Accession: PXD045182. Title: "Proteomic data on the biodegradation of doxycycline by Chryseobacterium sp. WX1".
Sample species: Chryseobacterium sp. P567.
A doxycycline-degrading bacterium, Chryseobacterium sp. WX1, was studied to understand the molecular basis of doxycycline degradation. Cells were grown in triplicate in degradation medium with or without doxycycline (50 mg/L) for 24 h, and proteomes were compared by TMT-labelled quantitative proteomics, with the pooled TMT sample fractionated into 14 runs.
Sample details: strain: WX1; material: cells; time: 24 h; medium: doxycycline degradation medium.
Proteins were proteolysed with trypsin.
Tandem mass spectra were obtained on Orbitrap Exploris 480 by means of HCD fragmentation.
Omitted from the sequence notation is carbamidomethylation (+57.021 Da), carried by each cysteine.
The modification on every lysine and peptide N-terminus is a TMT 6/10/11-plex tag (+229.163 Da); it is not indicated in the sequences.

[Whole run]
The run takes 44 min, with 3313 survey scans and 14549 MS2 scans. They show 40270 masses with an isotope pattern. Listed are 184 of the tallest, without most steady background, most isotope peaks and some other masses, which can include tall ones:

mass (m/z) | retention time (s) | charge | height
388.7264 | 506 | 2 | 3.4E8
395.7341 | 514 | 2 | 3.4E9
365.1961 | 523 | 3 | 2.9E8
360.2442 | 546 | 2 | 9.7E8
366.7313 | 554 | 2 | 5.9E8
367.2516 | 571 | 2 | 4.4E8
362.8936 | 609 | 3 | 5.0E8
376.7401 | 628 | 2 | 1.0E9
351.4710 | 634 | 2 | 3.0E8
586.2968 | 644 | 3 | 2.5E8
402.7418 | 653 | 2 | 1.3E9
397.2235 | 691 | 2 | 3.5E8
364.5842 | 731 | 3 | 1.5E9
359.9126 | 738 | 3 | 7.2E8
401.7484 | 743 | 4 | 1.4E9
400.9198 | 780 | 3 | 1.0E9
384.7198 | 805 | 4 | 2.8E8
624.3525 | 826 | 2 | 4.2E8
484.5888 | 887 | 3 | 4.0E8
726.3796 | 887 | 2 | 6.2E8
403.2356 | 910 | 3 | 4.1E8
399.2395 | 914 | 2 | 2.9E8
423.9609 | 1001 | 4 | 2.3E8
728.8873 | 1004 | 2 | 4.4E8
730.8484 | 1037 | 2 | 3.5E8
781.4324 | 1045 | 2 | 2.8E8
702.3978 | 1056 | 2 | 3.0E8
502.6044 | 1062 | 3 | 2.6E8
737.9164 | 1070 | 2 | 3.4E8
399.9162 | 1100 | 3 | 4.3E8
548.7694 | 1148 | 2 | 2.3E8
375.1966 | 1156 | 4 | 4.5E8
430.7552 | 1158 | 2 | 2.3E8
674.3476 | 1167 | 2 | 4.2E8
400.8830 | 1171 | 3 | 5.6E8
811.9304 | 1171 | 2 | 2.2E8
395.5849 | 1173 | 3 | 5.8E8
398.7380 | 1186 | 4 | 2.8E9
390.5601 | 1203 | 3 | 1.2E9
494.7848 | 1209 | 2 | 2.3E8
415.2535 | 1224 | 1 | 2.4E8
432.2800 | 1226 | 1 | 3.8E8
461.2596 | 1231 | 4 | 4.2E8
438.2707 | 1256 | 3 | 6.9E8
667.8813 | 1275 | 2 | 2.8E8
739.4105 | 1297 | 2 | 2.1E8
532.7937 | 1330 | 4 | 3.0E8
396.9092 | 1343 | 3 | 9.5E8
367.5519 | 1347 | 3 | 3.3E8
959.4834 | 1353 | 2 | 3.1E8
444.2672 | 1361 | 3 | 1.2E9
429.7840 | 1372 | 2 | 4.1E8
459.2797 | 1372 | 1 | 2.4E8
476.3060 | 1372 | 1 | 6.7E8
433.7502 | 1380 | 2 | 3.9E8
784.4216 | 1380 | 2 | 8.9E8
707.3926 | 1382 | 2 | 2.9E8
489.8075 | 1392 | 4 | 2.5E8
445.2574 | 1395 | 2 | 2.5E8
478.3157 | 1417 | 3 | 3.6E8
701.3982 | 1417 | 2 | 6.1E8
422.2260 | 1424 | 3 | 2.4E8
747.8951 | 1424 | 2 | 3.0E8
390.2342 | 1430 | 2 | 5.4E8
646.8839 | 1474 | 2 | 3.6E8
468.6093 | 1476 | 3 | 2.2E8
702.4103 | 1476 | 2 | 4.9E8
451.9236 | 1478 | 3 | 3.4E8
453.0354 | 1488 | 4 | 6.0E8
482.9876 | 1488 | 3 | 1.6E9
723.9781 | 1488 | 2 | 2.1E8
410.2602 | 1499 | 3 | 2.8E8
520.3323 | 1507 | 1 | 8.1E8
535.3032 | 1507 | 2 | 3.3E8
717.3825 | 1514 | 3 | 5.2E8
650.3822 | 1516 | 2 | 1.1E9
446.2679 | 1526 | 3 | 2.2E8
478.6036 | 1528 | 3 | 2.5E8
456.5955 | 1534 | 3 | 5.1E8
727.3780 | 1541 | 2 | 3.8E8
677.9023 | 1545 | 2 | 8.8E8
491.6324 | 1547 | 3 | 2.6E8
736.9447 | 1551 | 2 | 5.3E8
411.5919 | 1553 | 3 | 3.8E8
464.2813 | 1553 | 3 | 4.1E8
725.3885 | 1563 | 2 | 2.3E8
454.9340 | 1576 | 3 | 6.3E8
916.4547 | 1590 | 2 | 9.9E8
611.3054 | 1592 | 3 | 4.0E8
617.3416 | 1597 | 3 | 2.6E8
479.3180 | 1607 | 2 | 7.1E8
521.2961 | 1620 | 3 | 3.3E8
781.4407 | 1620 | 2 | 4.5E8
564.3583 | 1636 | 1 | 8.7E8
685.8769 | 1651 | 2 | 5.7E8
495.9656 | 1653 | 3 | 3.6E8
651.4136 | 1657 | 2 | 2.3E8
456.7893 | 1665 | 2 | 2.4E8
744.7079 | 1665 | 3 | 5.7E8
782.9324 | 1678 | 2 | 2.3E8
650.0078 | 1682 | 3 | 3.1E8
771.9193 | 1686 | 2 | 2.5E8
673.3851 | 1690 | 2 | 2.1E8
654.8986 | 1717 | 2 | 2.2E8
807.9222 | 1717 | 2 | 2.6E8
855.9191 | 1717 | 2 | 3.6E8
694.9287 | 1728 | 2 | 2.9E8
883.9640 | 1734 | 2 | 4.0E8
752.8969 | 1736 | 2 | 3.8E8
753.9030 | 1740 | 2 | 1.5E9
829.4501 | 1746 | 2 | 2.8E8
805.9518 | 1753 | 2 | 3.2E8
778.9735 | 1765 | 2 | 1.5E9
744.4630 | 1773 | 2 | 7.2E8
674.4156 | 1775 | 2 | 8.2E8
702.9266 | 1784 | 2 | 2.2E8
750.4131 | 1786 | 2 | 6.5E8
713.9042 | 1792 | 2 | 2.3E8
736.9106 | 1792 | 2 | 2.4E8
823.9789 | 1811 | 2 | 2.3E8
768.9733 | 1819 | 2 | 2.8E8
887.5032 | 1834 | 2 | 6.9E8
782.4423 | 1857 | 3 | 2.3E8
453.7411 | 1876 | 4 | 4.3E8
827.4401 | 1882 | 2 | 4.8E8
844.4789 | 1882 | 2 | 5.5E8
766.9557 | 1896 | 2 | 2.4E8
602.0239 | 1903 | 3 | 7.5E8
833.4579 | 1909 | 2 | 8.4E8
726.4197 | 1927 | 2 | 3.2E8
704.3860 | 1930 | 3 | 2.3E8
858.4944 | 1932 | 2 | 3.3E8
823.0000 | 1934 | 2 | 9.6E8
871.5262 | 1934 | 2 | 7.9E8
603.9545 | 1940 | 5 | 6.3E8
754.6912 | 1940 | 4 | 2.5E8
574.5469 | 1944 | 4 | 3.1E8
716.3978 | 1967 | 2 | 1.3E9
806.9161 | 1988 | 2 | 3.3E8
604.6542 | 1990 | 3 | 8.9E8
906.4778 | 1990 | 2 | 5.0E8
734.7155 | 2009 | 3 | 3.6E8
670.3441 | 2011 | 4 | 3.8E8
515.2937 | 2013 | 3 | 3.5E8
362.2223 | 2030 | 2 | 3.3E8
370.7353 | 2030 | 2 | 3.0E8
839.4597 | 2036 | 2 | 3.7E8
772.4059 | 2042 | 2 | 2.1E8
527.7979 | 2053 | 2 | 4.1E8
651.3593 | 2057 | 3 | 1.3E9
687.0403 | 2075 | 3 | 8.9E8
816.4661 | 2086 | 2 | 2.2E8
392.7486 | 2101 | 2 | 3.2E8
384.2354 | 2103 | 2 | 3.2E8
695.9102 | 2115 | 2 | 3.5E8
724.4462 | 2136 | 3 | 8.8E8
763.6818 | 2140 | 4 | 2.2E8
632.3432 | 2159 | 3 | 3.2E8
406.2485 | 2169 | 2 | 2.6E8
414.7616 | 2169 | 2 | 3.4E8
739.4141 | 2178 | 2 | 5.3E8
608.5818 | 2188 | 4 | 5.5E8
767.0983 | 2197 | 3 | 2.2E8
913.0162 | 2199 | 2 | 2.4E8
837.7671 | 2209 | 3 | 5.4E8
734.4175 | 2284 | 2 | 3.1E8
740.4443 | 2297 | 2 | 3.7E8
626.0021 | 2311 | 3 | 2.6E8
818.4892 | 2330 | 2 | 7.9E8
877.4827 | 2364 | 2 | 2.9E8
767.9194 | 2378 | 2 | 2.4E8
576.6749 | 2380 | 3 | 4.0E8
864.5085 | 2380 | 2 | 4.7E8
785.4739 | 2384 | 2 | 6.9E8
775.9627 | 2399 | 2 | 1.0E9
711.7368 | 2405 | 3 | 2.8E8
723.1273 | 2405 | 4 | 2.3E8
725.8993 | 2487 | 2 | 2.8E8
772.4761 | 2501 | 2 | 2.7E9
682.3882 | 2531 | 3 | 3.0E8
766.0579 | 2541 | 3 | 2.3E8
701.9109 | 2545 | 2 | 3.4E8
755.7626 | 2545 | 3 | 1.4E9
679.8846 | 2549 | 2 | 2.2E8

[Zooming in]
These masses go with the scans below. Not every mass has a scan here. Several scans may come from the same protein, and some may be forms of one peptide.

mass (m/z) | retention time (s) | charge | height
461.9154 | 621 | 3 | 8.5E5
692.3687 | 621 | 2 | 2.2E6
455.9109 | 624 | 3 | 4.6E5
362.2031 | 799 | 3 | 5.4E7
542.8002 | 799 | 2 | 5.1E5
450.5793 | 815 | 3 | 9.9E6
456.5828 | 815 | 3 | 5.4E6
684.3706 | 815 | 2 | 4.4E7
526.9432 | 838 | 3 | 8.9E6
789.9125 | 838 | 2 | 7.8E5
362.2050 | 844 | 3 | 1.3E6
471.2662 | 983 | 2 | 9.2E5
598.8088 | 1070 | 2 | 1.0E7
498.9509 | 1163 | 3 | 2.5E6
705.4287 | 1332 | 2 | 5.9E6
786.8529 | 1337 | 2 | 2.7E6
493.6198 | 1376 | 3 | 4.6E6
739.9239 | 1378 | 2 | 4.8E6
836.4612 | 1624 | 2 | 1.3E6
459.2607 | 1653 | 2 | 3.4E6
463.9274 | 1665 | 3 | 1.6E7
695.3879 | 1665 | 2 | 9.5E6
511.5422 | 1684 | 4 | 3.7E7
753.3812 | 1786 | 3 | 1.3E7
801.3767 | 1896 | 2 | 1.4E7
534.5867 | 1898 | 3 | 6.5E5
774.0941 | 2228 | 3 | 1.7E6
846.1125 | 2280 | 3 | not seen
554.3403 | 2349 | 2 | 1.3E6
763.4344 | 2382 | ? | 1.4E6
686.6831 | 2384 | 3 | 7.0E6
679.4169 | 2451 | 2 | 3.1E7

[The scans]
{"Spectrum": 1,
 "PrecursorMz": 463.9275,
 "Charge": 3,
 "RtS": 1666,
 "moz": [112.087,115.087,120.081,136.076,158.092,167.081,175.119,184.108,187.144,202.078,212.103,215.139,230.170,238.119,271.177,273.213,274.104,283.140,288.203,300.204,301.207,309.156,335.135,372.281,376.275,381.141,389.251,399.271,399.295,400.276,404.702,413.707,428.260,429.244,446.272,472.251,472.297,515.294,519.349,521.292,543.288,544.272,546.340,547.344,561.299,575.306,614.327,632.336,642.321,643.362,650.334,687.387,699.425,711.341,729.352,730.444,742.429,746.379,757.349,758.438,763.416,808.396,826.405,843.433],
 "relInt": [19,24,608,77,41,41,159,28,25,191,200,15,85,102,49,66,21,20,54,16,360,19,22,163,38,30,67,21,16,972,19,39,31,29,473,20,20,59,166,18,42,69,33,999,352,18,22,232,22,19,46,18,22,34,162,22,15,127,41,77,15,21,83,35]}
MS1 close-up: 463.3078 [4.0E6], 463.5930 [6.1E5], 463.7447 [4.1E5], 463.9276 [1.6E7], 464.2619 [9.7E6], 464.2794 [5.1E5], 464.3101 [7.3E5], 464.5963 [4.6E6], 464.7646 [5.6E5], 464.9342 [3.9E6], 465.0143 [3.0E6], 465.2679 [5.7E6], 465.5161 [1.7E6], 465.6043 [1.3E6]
Interpreted peaks: y1 +R (175.119), y2 +L (288.203), y3 +T (389.251), y4 +G (446.272), y5 +N(+0.98) (561.299), y6 +A (632.336), y7 +N (746.379), y8 +P (843.433), b1 +A (301.207), b2 +V (400.276), b3 +F (547.344), b5 +PN (758.438), y1-NH3 (158.092), y2-NH3 (271.177), y4-H2O (428.260), y4-NH3 (429.244), y5-H2O (543.288), y5-NH3 (544.272), y6-H2O (614.327), y7-NH3 (729.352), y8-NH3 (826.405), y8-NH3^2 (413.707), a1 (273.213), a2 (372.281), a3 (519.349), a5 (730.444), internal PN-CO (184.108), internal TL-CO (187.144), internal PN (212.103), internal TL (215.139), internal N(+0.98)GT (274.104), internal PNA (283.140), Imm-R-NH3 (112.087), Imm-F (120.081), whole tag (230.170)
Match: AVFPNAN(+0.98)GTLR, confident
From: Efflux RND transporter periplasmic adaptor subunit (EU348_06045, A0A411DK79, Chryseobacterium indologenes)

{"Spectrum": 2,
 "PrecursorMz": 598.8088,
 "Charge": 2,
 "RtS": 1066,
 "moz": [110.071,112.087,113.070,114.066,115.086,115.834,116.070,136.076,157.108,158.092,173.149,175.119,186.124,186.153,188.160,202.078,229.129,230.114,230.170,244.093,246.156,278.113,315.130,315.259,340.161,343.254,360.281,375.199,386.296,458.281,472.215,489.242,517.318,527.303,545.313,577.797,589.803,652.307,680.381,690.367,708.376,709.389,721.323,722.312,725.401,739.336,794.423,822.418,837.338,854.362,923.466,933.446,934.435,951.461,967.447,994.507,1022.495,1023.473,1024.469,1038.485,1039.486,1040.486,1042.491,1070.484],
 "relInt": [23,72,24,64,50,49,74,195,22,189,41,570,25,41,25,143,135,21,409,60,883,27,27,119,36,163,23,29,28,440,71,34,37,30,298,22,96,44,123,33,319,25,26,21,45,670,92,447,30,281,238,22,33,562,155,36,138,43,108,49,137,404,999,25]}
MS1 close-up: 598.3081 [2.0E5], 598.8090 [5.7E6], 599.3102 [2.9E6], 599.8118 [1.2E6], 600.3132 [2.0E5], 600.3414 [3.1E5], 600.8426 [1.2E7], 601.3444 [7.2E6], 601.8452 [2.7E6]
Interpreted peaks: y1 +R (175.119), y2 +A (246.156), y3 +E (375.199), y4 +N (489.242), y5 +Y (652.307), y6 +S (739.336), y7 +D (854.362), b1 +L (343.254), b2 +D (458.281), b3 +S (545.313), b4 +Y (708.376), b5 +N (822.418), b6 +E (951.461), b7 +A (1022.495), y1-H2O (157.108), y1-NH3 (158.092), y2-NH3 (229.129), y4-NH3 (472.215), y6-H2O (721.323), y6-NH3 (722.312), y7-NH3 (837.338), b3-H2O (527.303), b4-H2O (690.367), b6-H2O (933.446), b6-NH3 (934.435), a1 (315.259), a3 (517.318), a4 (680.381), a5 (794.423), a6 (923.466), a7 (994.507), p-H2O^2 (589.803), internal NE (244.093), internal YN (278.113), internal NEA (315.130), Imm-R-NH3 (112.087), Imm-Y (136.076), whole tag (230.170)
Match: LDSYNEAR, confident
From: DegT/DnrJ/EryC1/StrS family aminotransferase (EU348_09515, A0A411DM19, Chryseobacterium indologenes)

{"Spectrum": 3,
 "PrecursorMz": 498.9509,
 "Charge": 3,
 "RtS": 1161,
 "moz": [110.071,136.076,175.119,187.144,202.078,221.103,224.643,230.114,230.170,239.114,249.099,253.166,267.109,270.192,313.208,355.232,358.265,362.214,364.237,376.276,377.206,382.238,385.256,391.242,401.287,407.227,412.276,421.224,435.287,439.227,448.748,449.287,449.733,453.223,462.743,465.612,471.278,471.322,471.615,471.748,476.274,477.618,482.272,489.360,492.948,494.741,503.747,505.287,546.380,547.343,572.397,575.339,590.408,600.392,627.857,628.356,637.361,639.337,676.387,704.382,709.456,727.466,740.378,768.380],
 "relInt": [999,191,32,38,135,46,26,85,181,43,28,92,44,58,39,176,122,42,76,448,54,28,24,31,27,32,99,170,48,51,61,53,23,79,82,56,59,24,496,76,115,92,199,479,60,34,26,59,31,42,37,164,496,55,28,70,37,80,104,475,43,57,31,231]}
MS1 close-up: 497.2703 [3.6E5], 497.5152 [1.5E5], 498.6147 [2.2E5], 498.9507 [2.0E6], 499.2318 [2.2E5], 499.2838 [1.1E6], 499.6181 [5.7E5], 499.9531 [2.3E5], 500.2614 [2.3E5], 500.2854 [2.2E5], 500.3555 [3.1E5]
Interpreted peaks: y1 +K (376.276), y2 +I (489.360), y3 +T (590.408), y4 +H (727.466), y4^2 (364.237), b1 +M(+15.99) (377.206), b2 +V (476.274), b3 +Y (639.337), b4 +E (768.380), b5^2 +H (453.223), b6^2 +T (503.747), y1-H2O (358.265), y3-H2O (572.397), y4-H2O (709.456), y4-H2O^2 (355.232), b2-CH4SO (412.276), b3-CH4SO (575.339), b4-CH4SO (704.382), b6-H2O^2 (494.741), p-CH4SO^3 (477.618), p-H2O^3 (492.948), internal HT-H2O (221.103), internal HT (239.114), internal EH-H2O (249.099), internal EH (267.109), Imm-H (110.071), Imm-Y (136.076), whole tag (230.170)
Match: M(+15.99)VYEHTIK, confident
From: Gliding motility lipoprotein GldD (gldD, A0A411DQQ6, Chryseobacterium indologenes)

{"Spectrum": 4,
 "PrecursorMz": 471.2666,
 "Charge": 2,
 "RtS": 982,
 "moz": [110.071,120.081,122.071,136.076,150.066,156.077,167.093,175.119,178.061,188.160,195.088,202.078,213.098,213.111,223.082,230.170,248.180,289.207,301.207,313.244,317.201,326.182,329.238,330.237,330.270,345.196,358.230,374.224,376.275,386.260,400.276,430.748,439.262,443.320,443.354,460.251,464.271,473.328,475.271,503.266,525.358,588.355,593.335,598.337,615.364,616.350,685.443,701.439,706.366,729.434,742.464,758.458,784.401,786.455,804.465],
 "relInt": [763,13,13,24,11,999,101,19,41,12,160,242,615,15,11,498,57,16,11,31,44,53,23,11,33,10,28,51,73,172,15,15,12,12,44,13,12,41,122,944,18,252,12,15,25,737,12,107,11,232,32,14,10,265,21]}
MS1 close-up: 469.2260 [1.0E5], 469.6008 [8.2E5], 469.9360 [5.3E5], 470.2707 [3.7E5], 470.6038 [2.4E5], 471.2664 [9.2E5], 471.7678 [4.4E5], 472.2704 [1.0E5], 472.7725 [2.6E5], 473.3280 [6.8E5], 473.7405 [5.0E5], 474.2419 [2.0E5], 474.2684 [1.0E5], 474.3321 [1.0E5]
Interpreted peaks: y1 +H (156.077), y2 +G (213.098), y3 +I (326.182), y4 +I (439.262), b1 +S (317.201), b2 +G (374.224), b3 +E (503.266), b4 +I (616.350), b5 +I (729.434), b6 +G (786.455), y2-H2O (195.088), b4-H2O (598.337), a1 (289.207), a3 (475.271), a4 (588.355), a5 (701.439), a6 (758.458), Imm-H (110.071), whole tag (230.170)
Match: SGEIIGH, confident
From: NAD-dependent epimerase/dehydratase family protein (EU348_19700, A0A411DSD1, Chryseobacterium indologenes)

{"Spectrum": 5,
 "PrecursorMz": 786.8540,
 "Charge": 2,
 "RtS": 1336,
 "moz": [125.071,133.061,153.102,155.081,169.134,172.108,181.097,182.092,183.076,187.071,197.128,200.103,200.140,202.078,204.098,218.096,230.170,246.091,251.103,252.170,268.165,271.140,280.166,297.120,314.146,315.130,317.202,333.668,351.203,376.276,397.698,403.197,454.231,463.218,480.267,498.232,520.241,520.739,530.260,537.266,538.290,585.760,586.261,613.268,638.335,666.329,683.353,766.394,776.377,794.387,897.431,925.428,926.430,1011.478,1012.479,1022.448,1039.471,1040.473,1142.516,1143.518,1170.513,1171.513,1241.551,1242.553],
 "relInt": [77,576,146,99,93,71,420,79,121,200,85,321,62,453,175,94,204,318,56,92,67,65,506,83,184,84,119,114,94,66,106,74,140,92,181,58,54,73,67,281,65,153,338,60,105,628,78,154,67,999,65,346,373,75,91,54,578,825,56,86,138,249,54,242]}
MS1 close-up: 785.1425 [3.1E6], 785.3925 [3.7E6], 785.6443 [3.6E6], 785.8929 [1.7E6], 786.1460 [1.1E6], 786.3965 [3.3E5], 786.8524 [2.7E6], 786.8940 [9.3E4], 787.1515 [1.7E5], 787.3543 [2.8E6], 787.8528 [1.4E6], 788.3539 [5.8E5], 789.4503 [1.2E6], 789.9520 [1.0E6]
Interpreted peaks: y1 +N (133.061), y2 +A (204.098), y4 +AQ (403.197), b1 +S (317.202), b2 +Y (480.267), b4 +GE (666.329), b5 +Q (794.387), b6 +M (925.428), b7 +N (1039.471), b8 +M (1170.513), b9 +A (1241.551), y2-NH3 (187.071), y3-H2O (314.146), y3-NH3 (315.130), b5-H2O (776.377), b7-NH3 (1022.448), a4 (638.335), a5 (766.394), a6 (897.431), a7 (1011.478), a8 (1142.516), internal AQA (271.140), whole tag (230.170), b6 13C (926.430), a7 13C (1012.479)
Match: SYGEQMNMAQAN, confident
From: Efflux RND transporter periplasmic adaptor subunit (EU348_06045, A0A411DK79, Chryseobacterium indologenes)

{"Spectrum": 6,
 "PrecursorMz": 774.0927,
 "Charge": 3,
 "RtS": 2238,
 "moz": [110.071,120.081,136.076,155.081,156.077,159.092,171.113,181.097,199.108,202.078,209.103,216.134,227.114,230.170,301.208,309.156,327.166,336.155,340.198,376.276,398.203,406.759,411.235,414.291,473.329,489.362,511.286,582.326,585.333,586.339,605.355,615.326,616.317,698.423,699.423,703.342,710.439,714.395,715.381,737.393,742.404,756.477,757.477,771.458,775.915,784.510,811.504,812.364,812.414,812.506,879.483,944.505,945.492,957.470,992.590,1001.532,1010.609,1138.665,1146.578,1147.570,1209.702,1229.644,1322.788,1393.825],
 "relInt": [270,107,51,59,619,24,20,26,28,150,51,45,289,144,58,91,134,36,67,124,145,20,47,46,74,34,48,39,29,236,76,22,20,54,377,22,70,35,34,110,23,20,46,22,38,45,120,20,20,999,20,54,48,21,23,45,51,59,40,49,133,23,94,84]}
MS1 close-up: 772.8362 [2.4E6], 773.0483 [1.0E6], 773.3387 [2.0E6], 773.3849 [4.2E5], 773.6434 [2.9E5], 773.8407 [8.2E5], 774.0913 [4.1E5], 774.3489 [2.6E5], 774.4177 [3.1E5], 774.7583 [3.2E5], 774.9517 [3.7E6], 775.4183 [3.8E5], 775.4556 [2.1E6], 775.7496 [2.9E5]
Interpreted peaks: y1 +K (376.276), y2 +P (473.329), y5 +YNE (879.483), b6 (944.505), b7 +G (1001.532), b9 +VE (1229.644), Imm-Y (136.076), whole tag (230.170)
Match: LITEQ(+0.98)EGVEVIYNEPK, tentative
From: Uncharacterized protein (EU348_13520, A0A411DU85, Chryseobacterium indologenes), if the peptide is right

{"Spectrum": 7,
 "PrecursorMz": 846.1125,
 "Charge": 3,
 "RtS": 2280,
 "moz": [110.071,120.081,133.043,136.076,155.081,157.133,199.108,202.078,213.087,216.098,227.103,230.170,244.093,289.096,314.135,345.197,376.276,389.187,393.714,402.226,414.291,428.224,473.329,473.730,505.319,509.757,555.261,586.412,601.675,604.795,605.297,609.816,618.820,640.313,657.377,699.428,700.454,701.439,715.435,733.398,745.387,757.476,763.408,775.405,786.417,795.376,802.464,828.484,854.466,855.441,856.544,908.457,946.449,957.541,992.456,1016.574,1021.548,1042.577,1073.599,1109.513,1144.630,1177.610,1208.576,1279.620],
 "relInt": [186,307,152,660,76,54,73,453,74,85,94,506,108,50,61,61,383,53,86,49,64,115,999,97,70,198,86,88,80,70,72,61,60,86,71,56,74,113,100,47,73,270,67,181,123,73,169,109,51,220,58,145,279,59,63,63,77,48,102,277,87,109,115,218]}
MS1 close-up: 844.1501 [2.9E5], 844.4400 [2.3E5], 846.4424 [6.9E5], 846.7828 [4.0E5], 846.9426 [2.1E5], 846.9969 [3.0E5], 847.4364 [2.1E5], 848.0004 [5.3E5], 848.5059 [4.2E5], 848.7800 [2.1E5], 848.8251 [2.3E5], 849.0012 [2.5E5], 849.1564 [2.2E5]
Interpreted peaks: y1 +K (376.276), y2 +P (473.329), y3 +L (586.412), y4 +N (700.454), y5 +G (757.476), y6 +V (856.544), y7 +C (1016.574), y8 +G (1073.599), y9 +A (1144.630), b2 +AI (414.291), b4 +EN (657.377), b5 +E (786.417), b6 +C (946.449), b7 +Y (1109.513), b8 +V (1208.576), b9 +A (1279.620), internal EN-CO (216.098), internal EN (244.093), internal AGC (289.096), Imm-C(cam) (133.043), Imm-Y (136.076), whole tag (230.170)
Match: AIENECYVAIAGCVGNLPK, confident
From: GNAT family N-acetyltransferase (EG352_00190, A0AAD0YS47, Chryseobacterium indologenes)

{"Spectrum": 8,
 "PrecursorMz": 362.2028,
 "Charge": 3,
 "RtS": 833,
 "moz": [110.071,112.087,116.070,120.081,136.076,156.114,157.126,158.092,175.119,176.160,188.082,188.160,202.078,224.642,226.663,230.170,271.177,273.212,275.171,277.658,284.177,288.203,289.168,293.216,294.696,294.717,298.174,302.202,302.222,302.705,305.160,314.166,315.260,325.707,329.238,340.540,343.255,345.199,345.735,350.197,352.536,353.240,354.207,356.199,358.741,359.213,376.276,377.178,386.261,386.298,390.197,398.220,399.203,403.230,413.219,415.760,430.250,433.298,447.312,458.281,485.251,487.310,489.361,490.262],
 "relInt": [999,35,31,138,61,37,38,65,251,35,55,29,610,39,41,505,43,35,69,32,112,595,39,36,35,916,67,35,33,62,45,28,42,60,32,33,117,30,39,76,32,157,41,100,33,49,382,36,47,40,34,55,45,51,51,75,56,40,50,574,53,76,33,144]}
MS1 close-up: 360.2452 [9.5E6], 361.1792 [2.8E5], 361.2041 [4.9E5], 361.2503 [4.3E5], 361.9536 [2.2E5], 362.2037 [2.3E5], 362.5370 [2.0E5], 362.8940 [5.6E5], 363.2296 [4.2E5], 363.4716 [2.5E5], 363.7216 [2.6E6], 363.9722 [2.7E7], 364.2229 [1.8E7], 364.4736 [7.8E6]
Interpreted peaks: y1 +R (175.119), y2 +I (288.203), y3 +D (403.230), y4 +S (490.262), y5^2 +H (314.166), b1 +I (343.255), b2 +D (458.281), b3^2 +H (298.174), b5^2 +SD (399.203), y1-NH3 (158.092), y2-NH3 (271.177), y5-H2O^2 (305.160), b3-H2O^2 (289.168), b5-H2O^2 (390.197), a1 (315.260), p-H2O^3 (356.199), Imm-H (110.071), Imm-R-NH3 (112.087), whole tag (230.170)
Match: IDHSDIR, confident
From: Acyl transferase (EU348_05650, A0A411DK05, Chryseobacterium indologenes)

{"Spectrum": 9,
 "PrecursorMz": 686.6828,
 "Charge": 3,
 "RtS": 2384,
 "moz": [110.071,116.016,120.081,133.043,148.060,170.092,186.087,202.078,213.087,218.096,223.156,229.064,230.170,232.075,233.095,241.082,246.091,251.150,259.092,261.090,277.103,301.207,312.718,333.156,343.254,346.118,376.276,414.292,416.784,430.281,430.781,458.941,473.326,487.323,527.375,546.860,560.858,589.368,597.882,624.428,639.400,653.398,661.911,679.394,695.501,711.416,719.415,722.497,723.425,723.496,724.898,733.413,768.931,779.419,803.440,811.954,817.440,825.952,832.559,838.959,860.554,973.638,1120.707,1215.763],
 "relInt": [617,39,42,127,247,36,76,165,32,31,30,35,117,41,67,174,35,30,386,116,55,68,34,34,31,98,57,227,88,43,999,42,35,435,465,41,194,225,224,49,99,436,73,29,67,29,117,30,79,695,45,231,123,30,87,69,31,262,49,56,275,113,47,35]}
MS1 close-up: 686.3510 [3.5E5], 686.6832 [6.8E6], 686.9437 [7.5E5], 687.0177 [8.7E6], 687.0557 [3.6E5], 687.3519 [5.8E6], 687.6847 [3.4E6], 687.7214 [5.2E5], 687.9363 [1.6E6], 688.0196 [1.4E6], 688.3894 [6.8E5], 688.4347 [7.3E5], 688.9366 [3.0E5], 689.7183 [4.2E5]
Interpreted peaks: y1 +E (148.060), y2 +E (277.103), b1 +A (301.207), b2 +I (414.292), b3 +I (527.375), b4 +P (624.428), b5 +V (723.496), b6 +H (860.554), b6^2 (430.781), b7 +I (973.638), b7^2 (487.323), b8 +F (1120.707), b8^2 (560.858), b9^2 +G (589.368), b10^2 +Q (653.398), b11^2 +C (733.413), b12^2 +A (768.931), b13^2 +N (825.952), y2-H2O (259.092), b11-NH3^2 (724.898), b13-NH3^2 (817.440), a5 (695.501), a6 (832.559), internal GQ (186.087), internal NM-CO (218.096), internal HI-CO (223.156), internal CA (232.075), internal ME-CO (233.095), internal NM (246.091), internal HI (251.150), internal ME (261.090), internal FGQ (333.156), internal GQC (346.118), Imm-H (110.071), Imm-F (120.081), Imm-C(cam) (133.043), whole tag (230.170)
Match: AIIPVHIFGQCANMEE, confident
From: DegT/DnrJ/EryC1/StrS family aminotransferase (EU348_09515, A0A411DM19, Chryseobacterium indologenes)

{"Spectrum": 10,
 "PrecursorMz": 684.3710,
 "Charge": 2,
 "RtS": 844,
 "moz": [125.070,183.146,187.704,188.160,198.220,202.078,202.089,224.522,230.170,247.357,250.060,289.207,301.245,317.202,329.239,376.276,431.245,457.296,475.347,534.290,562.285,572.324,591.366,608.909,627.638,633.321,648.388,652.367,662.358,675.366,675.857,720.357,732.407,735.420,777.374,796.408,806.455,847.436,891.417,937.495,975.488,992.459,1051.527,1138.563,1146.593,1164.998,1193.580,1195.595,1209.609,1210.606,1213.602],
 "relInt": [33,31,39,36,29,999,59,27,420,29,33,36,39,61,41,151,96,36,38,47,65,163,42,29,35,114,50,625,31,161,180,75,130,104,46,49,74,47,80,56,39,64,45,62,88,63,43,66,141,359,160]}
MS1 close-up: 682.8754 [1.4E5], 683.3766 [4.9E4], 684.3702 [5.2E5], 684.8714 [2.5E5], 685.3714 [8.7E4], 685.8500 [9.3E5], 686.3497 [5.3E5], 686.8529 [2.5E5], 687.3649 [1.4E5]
Interpreted peaks: y1 +K (376.276), y3 +NT (591.366), y4 +G (648.388), y5 +S (735.420), y6 +A (806.455), y7 +M (937.495), b1 +S (317.202), b2 +N (431.245), b3 +M (562.285), b4 +A (633.321), b5 +S (720.357), b6 +G (777.374), b7 +N (891.417), b8 +T (992.459), a1 (289.207), a3 (534.290), p-H2O^2 (675.366), p-NH3^2 (675.857), whole tag (230.170)
Match: SNMASGNTK, confident
From: Uncharacterized protein (EU348_20170, A0A411DSL0, Chryseobacterium indologenes)

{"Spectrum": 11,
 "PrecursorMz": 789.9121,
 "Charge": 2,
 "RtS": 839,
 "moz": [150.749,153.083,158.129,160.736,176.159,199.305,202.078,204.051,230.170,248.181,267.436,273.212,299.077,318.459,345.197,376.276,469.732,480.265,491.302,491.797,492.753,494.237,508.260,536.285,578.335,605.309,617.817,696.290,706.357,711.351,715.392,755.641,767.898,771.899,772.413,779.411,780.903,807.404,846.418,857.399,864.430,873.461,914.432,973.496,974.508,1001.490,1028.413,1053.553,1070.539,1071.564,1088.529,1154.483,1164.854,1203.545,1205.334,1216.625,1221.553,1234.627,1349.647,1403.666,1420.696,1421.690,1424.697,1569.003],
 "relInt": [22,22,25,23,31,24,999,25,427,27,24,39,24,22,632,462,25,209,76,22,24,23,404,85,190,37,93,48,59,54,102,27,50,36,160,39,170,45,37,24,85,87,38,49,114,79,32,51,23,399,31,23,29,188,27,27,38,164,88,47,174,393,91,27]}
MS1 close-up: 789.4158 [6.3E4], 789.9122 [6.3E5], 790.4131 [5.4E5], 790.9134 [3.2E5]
Interpreted peaks: y1 +K (376.276), y2 +D (491.302), y3 +S (578.335), y4 +H (715.392), y5 +G (772.413), y6 +T (873.461), y7 +T (974.508), y8 +P (1071.564), y8^2 (536.285), y9 +Y (1234.627), y9^2 (617.817), b1 +D (345.197), b2 +Y (508.260), b3 +P (605.309), b4 +T (706.357), b5 +T (807.404), b6 +G (864.430), b7 +H (1001.490), b8 +S (1088.529), b9 +D (1203.545), y8-H2O (1053.553), y9-H2O (1216.625), b6-H2O (846.418), a2 (480.265), a5 (779.411), a7 (973.496), p-H2O^2 (780.903), internal PTTGH (494.237), whole tag (230.170)
Match: DYPTTGHSDK, confident
From: Alpha/beta hydrolase (EU348_20090, A0A411DSJ0, Chryseobacterium indologenes)

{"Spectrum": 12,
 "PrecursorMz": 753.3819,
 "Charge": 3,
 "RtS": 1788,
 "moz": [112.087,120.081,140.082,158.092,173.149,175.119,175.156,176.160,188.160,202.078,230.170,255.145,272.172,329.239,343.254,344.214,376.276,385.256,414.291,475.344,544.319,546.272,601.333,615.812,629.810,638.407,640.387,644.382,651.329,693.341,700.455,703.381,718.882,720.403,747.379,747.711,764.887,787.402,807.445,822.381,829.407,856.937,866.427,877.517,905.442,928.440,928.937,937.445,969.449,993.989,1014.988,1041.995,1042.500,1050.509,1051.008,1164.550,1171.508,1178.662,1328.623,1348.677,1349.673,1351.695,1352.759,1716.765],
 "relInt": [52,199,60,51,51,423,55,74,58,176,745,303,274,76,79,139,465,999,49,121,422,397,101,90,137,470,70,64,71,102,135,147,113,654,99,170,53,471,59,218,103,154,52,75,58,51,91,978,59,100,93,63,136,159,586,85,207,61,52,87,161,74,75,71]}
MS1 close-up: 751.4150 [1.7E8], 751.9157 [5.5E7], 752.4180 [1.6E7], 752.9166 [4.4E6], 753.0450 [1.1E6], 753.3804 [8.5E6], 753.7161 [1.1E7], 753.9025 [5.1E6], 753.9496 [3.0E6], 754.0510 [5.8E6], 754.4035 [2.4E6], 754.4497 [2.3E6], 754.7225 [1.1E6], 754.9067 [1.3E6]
Interpreted peaks: y1 +R (175.119), y2 +P (272.172), y3 +I (385.256), y5 +TD (601.333), y7^2 +KE (544.319), y10^2 +FSD (718.882), y12^2 +FE (856.937), b1 +N (344.214), b3 +SD (546.272), b4 +F (693.341), b5 +E (822.381), b6 +F (969.449), b8 +SD (1171.508), b9^2 +K (764.887), b10^2 +E (829.407), b12^2 +TD (937.445), b13^2 +I (993.989), y1-NH3 (158.092), y2-NH3 (255.145), y13-H2O^2 (905.442), b12-H2O^2 (928.440), b12-NH3^2 (928.937), p-H2O^3 (747.379), p-NH3^3 (747.711), internal DKET (703.381), Imm-R-NH3 (112.087), Imm-F (120.081), whole tag (230.170)
Match: NSDFEFSDKETDIPR, confident
From: NAD-dependent epimerase/dehydratase family protein (EU348_19700, A0A411DSD1, Chryseobacterium indologenes)

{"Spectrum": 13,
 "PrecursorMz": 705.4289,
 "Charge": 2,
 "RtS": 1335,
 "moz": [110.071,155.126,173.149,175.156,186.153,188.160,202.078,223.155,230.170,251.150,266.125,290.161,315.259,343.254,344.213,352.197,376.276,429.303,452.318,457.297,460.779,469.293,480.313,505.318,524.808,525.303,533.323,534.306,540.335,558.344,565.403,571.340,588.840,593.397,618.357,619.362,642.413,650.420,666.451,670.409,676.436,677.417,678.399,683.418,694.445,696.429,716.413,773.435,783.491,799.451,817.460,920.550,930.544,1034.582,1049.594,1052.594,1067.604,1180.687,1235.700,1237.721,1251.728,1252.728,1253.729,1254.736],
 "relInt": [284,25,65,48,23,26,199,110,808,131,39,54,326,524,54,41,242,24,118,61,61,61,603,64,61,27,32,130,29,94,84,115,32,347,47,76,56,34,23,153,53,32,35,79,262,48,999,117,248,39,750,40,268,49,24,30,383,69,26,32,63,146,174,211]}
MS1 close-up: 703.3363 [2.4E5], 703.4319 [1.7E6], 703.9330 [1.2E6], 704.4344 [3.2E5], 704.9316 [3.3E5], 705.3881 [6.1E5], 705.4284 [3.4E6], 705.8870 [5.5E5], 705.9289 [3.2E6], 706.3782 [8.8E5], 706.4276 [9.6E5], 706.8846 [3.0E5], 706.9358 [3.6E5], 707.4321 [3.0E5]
Interpreted peaks: y1 +K (376.276), y2 +E (505.318), y3 +N (619.362), y4 +P (716.413), y5 +T (817.460), y6 +I (930.544), y7 +H (1067.604), y7^2 (534.306), b1 +I (343.254), b2 +H (480.313), b3 +I (593.397), b4 +T (694.445), b7 +PNE (1034.582), y5-H2O (799.451), y7-H2O (1049.594), y7-H2O^2 (525.303), b4-H2O (676.436), a1 (315.259), a2 (452.318), a3 (565.403), a4 (666.451), p-H2O^2 (696.429), internal HI-CO (223.155), internal HI (251.150), internal HIT (352.197), Imm-H (110.071), whole tag (230.170)
Match: IHITPNEK, confident
From: GNAT family N-acetyltransferase (EG352_00190, A0AAD0YS47, Chryseobacterium indologenes)

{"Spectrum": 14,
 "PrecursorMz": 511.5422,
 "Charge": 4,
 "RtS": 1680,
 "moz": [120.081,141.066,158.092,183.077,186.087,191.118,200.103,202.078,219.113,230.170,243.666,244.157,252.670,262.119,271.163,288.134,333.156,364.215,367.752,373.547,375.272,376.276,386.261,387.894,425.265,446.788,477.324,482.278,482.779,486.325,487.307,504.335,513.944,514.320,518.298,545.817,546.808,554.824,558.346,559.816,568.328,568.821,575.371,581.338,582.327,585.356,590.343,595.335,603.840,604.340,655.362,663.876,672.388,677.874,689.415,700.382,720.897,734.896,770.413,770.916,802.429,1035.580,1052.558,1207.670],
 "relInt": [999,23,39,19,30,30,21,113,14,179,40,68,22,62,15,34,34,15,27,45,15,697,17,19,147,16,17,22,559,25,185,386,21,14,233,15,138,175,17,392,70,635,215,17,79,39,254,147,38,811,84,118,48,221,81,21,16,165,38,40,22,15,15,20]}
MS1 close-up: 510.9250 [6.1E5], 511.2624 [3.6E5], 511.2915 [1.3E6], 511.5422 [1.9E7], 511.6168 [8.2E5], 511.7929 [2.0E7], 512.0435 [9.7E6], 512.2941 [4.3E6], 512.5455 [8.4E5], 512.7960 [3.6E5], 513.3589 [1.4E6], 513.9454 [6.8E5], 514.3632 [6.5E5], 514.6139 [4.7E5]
Interpreted peaks: y1 +K (376.276), y2 +Q (504.335), y2^2 (252.670), y3 +A (575.371), y4 +N (689.415), b2^2 +FK (367.752), b3^2 +D (425.265), b4^2 +D (482.779), b5 +A (1035.580), b5^2 (518.298), b6^2 +T (568.821), b7 +A (1207.670), b7^2 (604.340), b8^2 +F (677.874), b9^2 +N (734.896), b10^2 +A (770.413), y2-H2O (486.325), y2-NH3 (487.307), y2-NH3^2 (244.157), y3-NH3 (558.346), y4-NH3 (672.388), b6-H2O^2 (559.816), b7-H2O^2 (595.335), internal NA-CO (158.092), internal NA (186.087), internal AF-CO (191.118), internal AQ (200.103), internal AF (219.113), internal FN (262.119), internal AFN (333.156), Imm-F (120.081), whole tag (230.170), b10^2 13C (770.916)
Match: FKDDATAFNAQK, confident
From: Phosphoribosylaminoimidazole-succinocarboxamide synthase (purC, A0A5R9PVF7, Chryseobacterium indologenes)

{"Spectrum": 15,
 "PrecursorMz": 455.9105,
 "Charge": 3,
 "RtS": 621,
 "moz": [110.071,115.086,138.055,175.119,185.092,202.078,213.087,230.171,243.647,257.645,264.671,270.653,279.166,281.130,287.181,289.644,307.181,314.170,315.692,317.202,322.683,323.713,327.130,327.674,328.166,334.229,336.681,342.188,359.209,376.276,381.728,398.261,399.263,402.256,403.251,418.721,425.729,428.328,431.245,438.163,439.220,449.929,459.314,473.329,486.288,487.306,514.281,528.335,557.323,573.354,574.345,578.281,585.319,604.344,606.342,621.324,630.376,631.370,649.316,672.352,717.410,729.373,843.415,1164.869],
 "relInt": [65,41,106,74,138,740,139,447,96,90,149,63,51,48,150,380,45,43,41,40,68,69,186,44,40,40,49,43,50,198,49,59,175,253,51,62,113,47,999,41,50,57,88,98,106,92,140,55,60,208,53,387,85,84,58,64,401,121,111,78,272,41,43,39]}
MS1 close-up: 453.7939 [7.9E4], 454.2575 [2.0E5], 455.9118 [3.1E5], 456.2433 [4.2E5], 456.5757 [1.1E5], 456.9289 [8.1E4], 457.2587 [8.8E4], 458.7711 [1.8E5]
Compared with scan 10, the neutral mass is about 2.02 Da lighter. The peaks in common include scan 10's b1, b2 and y1.
Interpreted peaks: y1 +K (376.276), y2 +T(-18.01) (459.314), y3 +N (573.354), y3^2 (287.181), y4 +G (630.376), y4^2 (315.692), y5 +S (717.410), y5^2 (359.209), b1 +S (317.202), b2 +N (431.245), b3 +M(+15.99) (578.281), b4 +A (649.316), y4-NH3^2 (307.181), b3-CH4SO (514.281), b4-CH4SO (585.319), b5-CH4SO (672.352), b6-CH4SO (729.373), b7-CH4SO (843.415), a2 (403.251), a4 (621.324), whole tag (230.171)
Match: SNM(+15.99)ASGNT(-18.01)K, fairly confident
From: Uncharacterized protein (EU348_20170, A0A411DSL0, Chryseobacterium indologenes)

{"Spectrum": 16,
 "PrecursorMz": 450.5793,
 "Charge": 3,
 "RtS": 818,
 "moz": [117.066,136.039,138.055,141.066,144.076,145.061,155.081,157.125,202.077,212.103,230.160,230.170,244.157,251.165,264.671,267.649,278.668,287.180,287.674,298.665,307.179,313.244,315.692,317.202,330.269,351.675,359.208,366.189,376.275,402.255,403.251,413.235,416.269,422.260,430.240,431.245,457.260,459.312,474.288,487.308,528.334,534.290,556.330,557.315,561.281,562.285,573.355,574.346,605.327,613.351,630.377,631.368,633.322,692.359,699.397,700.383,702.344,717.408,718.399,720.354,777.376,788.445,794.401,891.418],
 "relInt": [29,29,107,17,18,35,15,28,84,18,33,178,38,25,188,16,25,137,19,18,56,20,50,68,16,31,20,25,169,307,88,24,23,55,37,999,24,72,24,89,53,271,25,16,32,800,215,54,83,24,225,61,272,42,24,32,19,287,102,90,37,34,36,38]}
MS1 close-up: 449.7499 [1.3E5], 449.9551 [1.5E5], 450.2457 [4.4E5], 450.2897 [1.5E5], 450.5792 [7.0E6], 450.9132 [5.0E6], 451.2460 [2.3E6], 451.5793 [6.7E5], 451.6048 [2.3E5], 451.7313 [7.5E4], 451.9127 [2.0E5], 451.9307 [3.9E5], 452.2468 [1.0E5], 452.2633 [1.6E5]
Relative to scan 15, the neutral mass is about 15.99 Da lighter. The peaks in common include scan 15's y1, y2, y3, y3^2, y4, y4^2, y5 and y5^2. Moved by the same mass: scan 15's b3 to 562.285, b4 to 633.322.
Interpreted peaks: y1 +K (376.275), y2 +T(-18.01) (459.312), y2^2 (230.160), y3 +N (573.355), y3^2 (287.180), y4 +G (630.377), y4^2 (315.692), y5 +S (717.408), y5^2 (359.208), y6 +A (788.445), b1 +S (317.202), b2 +N (431.245), b3 +M (562.285), b4 +A (633.322), b5 +S (720.354), b6 +G (777.376), b7 +N (891.418), y3-NH3 (556.330), y3-NH3^2 (278.668), y4-NH3 (613.351), y4-NH3^2 (307.179), y5-H2O (699.397), y5-NH3 (700.383), b2-H2O (413.235), b5-H2O (702.344), a2 (403.251), a3 (534.290), a4 (605.327), a5 (692.359), internal SG-CO (117.066), internal SG (145.061), whole tag (230.170)
Match: SNMASGNT(-18.01)K, fairly confident
From: Uncharacterized protein (EU348_20170, A0A411DSL0, Chryseobacterium indologenes)

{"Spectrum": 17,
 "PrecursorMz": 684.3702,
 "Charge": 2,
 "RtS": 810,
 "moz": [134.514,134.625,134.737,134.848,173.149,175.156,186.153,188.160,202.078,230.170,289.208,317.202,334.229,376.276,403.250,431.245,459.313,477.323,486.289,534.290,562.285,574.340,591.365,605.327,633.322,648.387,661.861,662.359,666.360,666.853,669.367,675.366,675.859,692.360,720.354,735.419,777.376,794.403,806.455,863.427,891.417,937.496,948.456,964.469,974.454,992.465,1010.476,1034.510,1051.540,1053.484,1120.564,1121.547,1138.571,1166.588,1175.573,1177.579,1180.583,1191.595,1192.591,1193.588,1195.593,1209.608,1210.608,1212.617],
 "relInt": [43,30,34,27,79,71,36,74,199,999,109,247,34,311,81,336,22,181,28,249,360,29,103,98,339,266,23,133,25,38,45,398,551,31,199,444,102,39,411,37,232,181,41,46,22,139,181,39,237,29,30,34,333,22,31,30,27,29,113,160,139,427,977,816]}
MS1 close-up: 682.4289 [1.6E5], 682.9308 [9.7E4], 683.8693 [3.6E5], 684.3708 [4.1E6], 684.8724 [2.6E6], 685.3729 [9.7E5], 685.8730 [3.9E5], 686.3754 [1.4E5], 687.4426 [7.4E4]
The same precursor as scan 10. Recurring here: scan 10's b7, b8, y1, y3, y4, y5, y6 and y7.
Interpreted peaks: y1 +K (376.276), y2 +T (477.323), y3 +N (591.365), y4 +G (648.387), y5 +S (735.419), y6 +A (806.455), y7 +M (937.496), y8 +N (1051.540), b1 +S (317.202), b2 +N (431.245), b3 +M (562.285), b4 +A (633.322), b5 +S (720.354), b6 +G (777.376), b7 +N (891.417), b8 +T (992.465), y2-H2O (459.313), y3-NH3 (574.340), y8-NH3 (1034.510), b8-H2O (974.454), a1 (289.208), a2 (403.250), a3 (534.290), a4 (605.327), a5 (692.360), a7 (863.427), a8 (964.469), p-H2O^2 (675.366), p-NH3^2 (675.859), whole tag (230.170)
Match: SNMASGNTK, confident
From: Uncharacterized protein (EU348_20170, A0A411DSL0, Chryseobacterium indologenes)

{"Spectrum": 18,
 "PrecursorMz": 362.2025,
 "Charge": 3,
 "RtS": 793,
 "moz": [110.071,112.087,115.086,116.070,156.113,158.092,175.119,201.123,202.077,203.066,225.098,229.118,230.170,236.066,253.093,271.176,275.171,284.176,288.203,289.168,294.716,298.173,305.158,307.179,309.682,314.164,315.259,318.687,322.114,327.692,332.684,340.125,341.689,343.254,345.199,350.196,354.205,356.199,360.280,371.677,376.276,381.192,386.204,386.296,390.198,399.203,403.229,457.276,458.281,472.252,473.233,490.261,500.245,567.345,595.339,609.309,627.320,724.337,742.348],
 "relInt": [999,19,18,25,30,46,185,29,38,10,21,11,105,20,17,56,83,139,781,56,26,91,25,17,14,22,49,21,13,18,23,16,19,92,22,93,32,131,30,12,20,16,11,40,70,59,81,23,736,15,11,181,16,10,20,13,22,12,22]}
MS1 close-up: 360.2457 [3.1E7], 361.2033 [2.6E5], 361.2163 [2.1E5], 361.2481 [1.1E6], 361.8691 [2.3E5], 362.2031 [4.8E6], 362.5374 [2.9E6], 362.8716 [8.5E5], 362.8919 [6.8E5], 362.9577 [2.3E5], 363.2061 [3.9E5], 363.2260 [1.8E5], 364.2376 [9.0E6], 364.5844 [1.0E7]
The same precursor as scan 8. Recurring here: that scan's b2, b3^2, b5^2, y1, y2, y3, y4 and y5^2.
Interpreted peaks: y1 +R (175.119), y2 +I (288.203), y3 +D (403.229), y4 +S (490.261), y5 +H (627.320), y5^2 (314.164), y6 +D (742.348), y6^2 (371.677), b1 +I (343.254), b2 +D (458.281), b3 +H (595.339), b3^2 (298.173), b4^2 +S (341.689), b5^2 +D (399.203), y1-NH3 (158.092), y2-NH3 (271.176), y3-NH3 (386.204), y4-H2O (472.252), y4-NH3 (473.233), y5-H2O (609.309), y5-H2O^2 (305.158), y6-H2O (724.337), b3-H2O^2 (289.168), b4-H2O^2 (332.684), b5-H2O^2 (390.198), a1 (315.259), a3 (567.345), p-H2O^3 (356.199), internal DI-CO (201.123), internal SD (203.066), internal HS (225.098), internal DI (229.118), internal DH (253.093), internal DHS-H2O (322.114), internal DHS (340.125), Imm-H (110.071), Imm-R-NH3 (112.087), whole tag (230.170)
Match: IDHSDIR, confident
From: Acyl transferase (EU348_05650, A0A411DK05, Chryseobacterium indologenes)

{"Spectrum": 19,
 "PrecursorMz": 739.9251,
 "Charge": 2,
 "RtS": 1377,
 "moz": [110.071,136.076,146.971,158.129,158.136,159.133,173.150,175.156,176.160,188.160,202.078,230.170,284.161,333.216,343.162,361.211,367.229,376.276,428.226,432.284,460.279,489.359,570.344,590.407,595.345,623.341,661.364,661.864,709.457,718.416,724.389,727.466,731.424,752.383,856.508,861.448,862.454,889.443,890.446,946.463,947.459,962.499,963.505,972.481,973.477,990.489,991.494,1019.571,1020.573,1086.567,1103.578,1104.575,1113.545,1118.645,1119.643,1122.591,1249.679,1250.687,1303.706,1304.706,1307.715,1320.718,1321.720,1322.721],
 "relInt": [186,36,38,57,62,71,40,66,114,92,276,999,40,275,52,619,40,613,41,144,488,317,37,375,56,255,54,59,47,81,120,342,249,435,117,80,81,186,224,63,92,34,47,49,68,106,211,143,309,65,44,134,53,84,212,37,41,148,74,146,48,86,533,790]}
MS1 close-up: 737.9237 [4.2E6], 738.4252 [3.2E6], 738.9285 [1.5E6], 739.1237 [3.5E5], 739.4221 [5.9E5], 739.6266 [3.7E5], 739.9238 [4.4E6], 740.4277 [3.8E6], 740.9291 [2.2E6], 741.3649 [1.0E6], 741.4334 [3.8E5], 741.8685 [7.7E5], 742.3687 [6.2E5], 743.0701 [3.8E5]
Relative to scan 3, the neutral mass is about 16.00 Da lighter. Shared peaks include that scan's y1, y2, y3 and y4. Moved by the same mass: scan 3's b1 to 361.211, b2 to 460.279, b3 to 623.341, b4 to 752.383.
Interpreted peaks: y1 +K (376.276), y2 +I (489.359), y3 +T (590.407), y4 +H (727.466), y5 +E (856.508), y6 +Y (1019.571), y7 +V (1118.645), b1 +M (361.211), b2 +V (460.279), b3 +Y (623.341), b4 +E (752.383), b5 +H (889.443), b6 +T (990.489), b7 +I (1103.578), y4-H2O (709.457), b6-H2O (972.481), a1 (333.216), a2 (432.284), a3 (595.345), a4 (724.389), a5 (861.448), a6 (962.499), Imm-H (110.071), Imm-Y (136.076), whole tag (230.170), a5 13C (862.454)
Match: MVYEHTIK, confident
From: Gliding motility lipoprotein GldD (gldD, A0A411DQQ6, Chryseobacterium indologenes)

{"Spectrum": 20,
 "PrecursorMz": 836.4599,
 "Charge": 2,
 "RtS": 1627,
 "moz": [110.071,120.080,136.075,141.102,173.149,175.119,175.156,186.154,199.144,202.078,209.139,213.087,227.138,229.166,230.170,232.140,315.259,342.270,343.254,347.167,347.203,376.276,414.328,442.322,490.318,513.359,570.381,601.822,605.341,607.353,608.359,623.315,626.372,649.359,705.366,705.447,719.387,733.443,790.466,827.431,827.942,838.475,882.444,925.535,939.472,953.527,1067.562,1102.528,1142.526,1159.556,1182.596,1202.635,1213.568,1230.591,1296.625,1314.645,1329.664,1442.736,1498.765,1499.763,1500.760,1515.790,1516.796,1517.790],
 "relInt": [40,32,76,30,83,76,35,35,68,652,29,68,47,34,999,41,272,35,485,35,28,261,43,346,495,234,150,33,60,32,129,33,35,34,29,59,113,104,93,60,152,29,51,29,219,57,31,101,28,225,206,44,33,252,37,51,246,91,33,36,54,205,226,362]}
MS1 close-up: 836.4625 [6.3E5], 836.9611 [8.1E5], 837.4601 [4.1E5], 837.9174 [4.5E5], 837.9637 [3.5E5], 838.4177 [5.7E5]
Interpreted peaks: y1 +K (376.276), y2 +N (490.318), y3 +D (605.341), y4 +N (719.387), y5 +Y (882.444), y6 +G (939.472), y7 +Y (1102.528), y8 +G (1159.556), y9 +A (1230.591), y10 +V (1329.664), b1 +I (343.254), b2 +V (442.322), b3 +A (513.359), b4 +G (570.381), b5 +Y (733.443), b6 +G (790.466), b7 +Y (953.527), b8 +N (1067.562), b9 +D (1182.596), y8-NH3 (1142.526), y9-NH3 (1213.568), a1 (315.259), a2 (414.328), a5 (705.447), a7 (925.535), p-NH3^2 (827.942), Imm-Y (136.075), whole tag (230.170)
Match: IVAGYGYNDNK, confident
From: TonB-dependent receptor (EU348_07110, A0A411DKR3, Chryseobacterium indologenes)

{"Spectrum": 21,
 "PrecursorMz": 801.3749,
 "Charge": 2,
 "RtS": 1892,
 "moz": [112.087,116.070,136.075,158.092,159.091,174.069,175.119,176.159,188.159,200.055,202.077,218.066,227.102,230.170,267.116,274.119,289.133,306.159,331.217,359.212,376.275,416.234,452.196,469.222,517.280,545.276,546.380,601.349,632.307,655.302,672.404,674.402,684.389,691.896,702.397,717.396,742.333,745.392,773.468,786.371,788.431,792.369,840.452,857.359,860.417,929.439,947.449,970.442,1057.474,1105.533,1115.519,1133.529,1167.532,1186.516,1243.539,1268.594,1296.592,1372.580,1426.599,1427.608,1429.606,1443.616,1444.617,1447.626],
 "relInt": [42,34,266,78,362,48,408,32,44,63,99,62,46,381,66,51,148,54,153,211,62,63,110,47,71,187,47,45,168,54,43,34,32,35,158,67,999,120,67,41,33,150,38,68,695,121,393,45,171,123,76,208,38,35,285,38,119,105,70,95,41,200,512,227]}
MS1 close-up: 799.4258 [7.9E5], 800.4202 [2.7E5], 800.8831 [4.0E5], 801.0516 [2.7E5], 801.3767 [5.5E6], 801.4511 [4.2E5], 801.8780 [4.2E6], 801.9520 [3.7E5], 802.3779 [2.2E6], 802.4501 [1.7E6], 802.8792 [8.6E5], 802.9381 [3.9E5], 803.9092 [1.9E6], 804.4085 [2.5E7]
Interpreted peaks: y1 +R (175.119), y3 +FM(+15.99) (469.222), y4 +W (655.302), y5 +S (742.333), y6 +N(+0.98) (857.359), y8 +TV (1057.474), y9 +E (1186.516), y10 +G (1243.539), b1 +E (359.212), b2 +G (416.234), b3 +E (545.276), b5 +TV (745.392), b6 +N(+0.98) (860.417), b7 +S (947.449), b8 +W (1133.529), y1-NH3 (158.092), y3-NH3 (452.196), b7-H2O (929.439), b8-H2O (1115.519), a1 (331.217), a3 (517.280), a5 (717.396), a8 (1105.533), p-H2O^2 (792.369), internal SW (274.119), Imm-R-NH3 (112.087), Imm-W (159.091), whole tag (230.170)
Match: EGETVN(+0.98)SWFM(+15.99)R, fairly confident or EGETVN(+0.98)SW(+15.99)FMR, doubtful
The site of the modification is ambiguous.
From: SusC/RagA family TonB-linked outer membrane protein (AOB46_22665, A0A0N1KQY3, Chryseobacterium indologenes)

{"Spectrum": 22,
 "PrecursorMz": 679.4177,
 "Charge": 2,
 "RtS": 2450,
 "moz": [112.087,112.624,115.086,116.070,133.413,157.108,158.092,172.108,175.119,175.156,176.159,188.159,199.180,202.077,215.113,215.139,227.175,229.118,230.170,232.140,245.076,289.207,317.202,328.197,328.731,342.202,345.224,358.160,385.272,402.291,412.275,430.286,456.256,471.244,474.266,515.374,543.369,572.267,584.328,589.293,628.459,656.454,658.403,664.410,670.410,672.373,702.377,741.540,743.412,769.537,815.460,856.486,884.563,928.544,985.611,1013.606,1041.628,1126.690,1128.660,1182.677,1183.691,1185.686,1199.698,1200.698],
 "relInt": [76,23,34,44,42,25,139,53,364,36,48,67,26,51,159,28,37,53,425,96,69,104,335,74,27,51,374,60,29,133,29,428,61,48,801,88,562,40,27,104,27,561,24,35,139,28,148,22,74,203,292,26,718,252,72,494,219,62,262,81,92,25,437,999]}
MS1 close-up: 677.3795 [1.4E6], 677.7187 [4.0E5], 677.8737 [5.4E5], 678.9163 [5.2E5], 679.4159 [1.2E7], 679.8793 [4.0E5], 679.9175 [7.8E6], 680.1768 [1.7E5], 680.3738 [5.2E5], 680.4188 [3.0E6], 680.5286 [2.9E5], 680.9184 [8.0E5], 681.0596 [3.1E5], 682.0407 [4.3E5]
Interpreted peaks: y1 +R (175.119), y2 +G (232.140), y3 +I (345.224), y4 +E (474.266), y5 +D (589.293), y6 +L (702.377), y7 +L (815.460), y8 +I (928.544), y9 +L (1041.628), b1 +S (317.202), b2 +L (430.286), b3 +I (543.369), b4 +L (656.454), b5 +L (769.537), b6 +D (884.563), b7 +E (1013.606), b8 +I (1126.690), y1-H2O (157.108), y1-NH3 (158.092), y2-NH3 (215.113), y3-NH3 (328.197), y4-H2O (456.256), y5-NH3 (572.267), b2-H2O (412.275), a1 (289.207), a2 (402.291), a3 (515.374), a4 (628.459), a5 (741.540), a7 (985.611), p-H2O^2 (670.410), internal LI-CO (199.180), internal LI (227.175), internal LD (229.118), internal DE (245.076), internal LLD (342.202), internal LDE (358.160), internal LLDE (471.244), Imm-R-NH3 (112.087), whole tag (230.170)
Match: SLILLDEIGR, confident
From: DNA mismatch repair protein MutS (mutS, A0A411DS10, Chryseobacterium indologenes)

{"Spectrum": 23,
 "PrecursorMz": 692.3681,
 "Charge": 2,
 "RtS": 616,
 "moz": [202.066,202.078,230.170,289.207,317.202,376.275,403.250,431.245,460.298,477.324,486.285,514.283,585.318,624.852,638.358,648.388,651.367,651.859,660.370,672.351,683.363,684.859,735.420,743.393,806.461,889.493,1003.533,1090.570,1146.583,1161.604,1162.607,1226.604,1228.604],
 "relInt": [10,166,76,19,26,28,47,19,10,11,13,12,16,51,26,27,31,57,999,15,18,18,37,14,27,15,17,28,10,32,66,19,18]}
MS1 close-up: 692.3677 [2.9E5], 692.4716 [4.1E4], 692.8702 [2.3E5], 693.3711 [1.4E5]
Compared with scan 10, the neutral mass is about 15.99 Da heavier. Shared peaks include that scan's b1, b2, y1, y4, y5 and y6.
Interpreted peaks: y1 +K (376.275), y2 +T (477.324), y4 +GN (648.388), y5 +S (735.420), y6 +A (806.461), b1 +S (317.202), b2 +N (431.245), y2-NH3 (460.298), y7-CH4SO (889.493), y8-CH4SO (1003.533), b3-CH4SO (514.283), b4-CH4SO (585.318), b5-CH4SO (672.351), a1 (289.207), a2 (403.250), p-CH4SO^2 (660.370), p-H2O^2 (683.363), whole tag (230.170)
Match: SNM(+15.99)ASGNTK, fairly confident
From: Uncharacterized protein (EU348_20170, A0A411DSL0, Chryseobacterium indologenes)

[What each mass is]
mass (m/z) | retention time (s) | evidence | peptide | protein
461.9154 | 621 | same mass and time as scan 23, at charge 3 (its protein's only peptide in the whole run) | SNM(+15.99)ASGNTK | Uncharacterized protein (A0A411DSL0) (rests on one peptide)
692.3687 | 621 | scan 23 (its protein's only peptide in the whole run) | SNM(+15.99)ASGNTK | Uncharacterized protein (A0A411DSL0) (rests on one peptide)
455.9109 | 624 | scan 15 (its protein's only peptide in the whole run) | SNM(+15.99)ASGNT(-18.01)K | Uncharacterized protein (A0A411DSL0) (rests on one peptide)
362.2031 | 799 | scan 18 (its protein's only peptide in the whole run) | IDHSDIR | Acyl transferase (A0A411DK05) (rests on one peptide)
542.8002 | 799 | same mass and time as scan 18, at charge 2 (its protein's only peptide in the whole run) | IDHSDIR | Acyl transferase (A0A411DK05) (rests on one peptide)
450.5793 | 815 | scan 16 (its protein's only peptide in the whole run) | SNMASGNT(-18.01)K | Uncharacterized protein (A0A411DSL0) (rests on one peptide)
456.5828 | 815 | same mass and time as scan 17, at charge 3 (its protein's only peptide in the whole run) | SNMASGNTK | Uncharacterized protein (A0A411DSL0) (rests on one peptide)
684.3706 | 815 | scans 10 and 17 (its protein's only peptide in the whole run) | SNMASGNTK | Uncharacterized protein (A0A411DSL0) (rests on one peptide)
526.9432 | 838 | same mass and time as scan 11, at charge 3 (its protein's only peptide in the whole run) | DYPTTGHSDK | Alpha/beta hydrolase (A0A411DSJ0) (rests on one peptide)
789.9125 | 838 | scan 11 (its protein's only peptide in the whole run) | DYPTTGHSDK | Alpha/beta hydrolase (A0A411DSJ0) (rests on one peptide)
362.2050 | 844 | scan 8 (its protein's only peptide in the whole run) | IDHSDIR | Acyl transferase (A0A411DK05) (rests on one peptide)
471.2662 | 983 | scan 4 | SGEIIGH | NAD-dependent epimerase/dehydratase family protein (A0A411DSD1)
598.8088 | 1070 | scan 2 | LDSYNEAR | DegT/DnrJ/EryC1/StrS family aminotransferase (A0A411DM19)
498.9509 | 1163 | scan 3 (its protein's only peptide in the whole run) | M(+15.99)VYEHTIK | gldD (rests on one peptide)
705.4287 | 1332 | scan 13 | IHITPNEK | GNAT family N-acetyltransferase (A0AAD0YS47)
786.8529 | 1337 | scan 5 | SYGEQMNMAQAN | Efflux RND transporter periplasmic adaptor subunit (A0A411DK79)
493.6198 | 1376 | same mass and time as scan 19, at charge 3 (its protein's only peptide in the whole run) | MVYEHTIK | gldD (rests on one peptide)
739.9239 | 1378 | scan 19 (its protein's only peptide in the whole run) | MVYEHTIK | gldD (rests on one peptide)
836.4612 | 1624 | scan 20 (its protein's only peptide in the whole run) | IVAGYGYNDNK | TonB-dependent receptor (A0A411DKR3) (rests on one peptide)
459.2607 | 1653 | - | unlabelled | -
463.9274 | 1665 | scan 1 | AVFPNAN(+0.98)GTLR | Efflux RND transporter periplasmic adaptor subunit (A0A411DK79)
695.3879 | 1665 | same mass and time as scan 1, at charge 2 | AVFPNAN(+0.98)GTLR | Efflux RND transporter periplasmic adaptor subunit (A0A411DK79)
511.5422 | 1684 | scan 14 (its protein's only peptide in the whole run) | FKDDATAFNAQK | purC (rests on one peptide)
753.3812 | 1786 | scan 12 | NSDFEFSDKETDIPR | NAD-dependent epimerase/dehydratase family protein (A0A411DSD1)
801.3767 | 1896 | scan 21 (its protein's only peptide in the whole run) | EGETVN(+0.98)SWFM(+15.99)R (site uncertain) | SusC/RagA family TonB-linked outer membrane protein (A0A0N1KQY3) (rests on one peptide)
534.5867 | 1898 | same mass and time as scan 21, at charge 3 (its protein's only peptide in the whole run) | EGETVN(+0.98)SWFM(+15.99)R (site uncertain) | SusC/RagA family TonB-linked outer membrane protein (A0A0N1KQY3) (rests on one peptide)
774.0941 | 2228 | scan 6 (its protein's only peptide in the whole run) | LITEQ(+0.98)EGVEVIYNEPK (only a guess) | Uncharacterized protein (A0A411DU85), if the peptide is right (rests on one peptide)
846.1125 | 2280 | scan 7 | AIENECYVAIAGCVGNLPK | GNAT family N-acetyltransferase (A0AAD0YS47)
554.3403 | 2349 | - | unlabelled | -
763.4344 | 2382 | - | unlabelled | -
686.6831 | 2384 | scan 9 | AIIPVHIFGQCANMEE | DegT/DnrJ/EryC1/StrS family aminotransferase (A0A411DM19)
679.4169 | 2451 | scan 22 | SLILLDEIGR | mutS

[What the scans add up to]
- Scans 1 and 5: 2 peptides of Efflux RND transporter periplasmic adaptor subunit (EU348_06045, A0A411DK79, Chryseobacterium indologenes). These scans cover residues 98-109 and 277-287 of its 386 residues.
- Scans 2 and 9: 2 peptides of DegT/DnrJ/EryC1/StrS family aminotransferase (EU348_09515, A0A411DM19, Chryseobacterium indologenes). These scans cover residues 128-143 and 252-259 of its 374 residues.
- Scans 4 and 12: 2 peptides of NAD-dependent epimerase/dehydratase family protein (EU348_19700, A0A411DSD1, Chryseobacterium indologenes). These scans cover residues 53-67 and 180-186 of its 342 residues.
- Scans 7 and 13: 2 peptides of GNAT family N-acetyltransferase (EG352_00190, A0AAD0YS47, Chryseobacterium indologenes). These scans cover residues 334-341 and 410-428 of its 500 residues.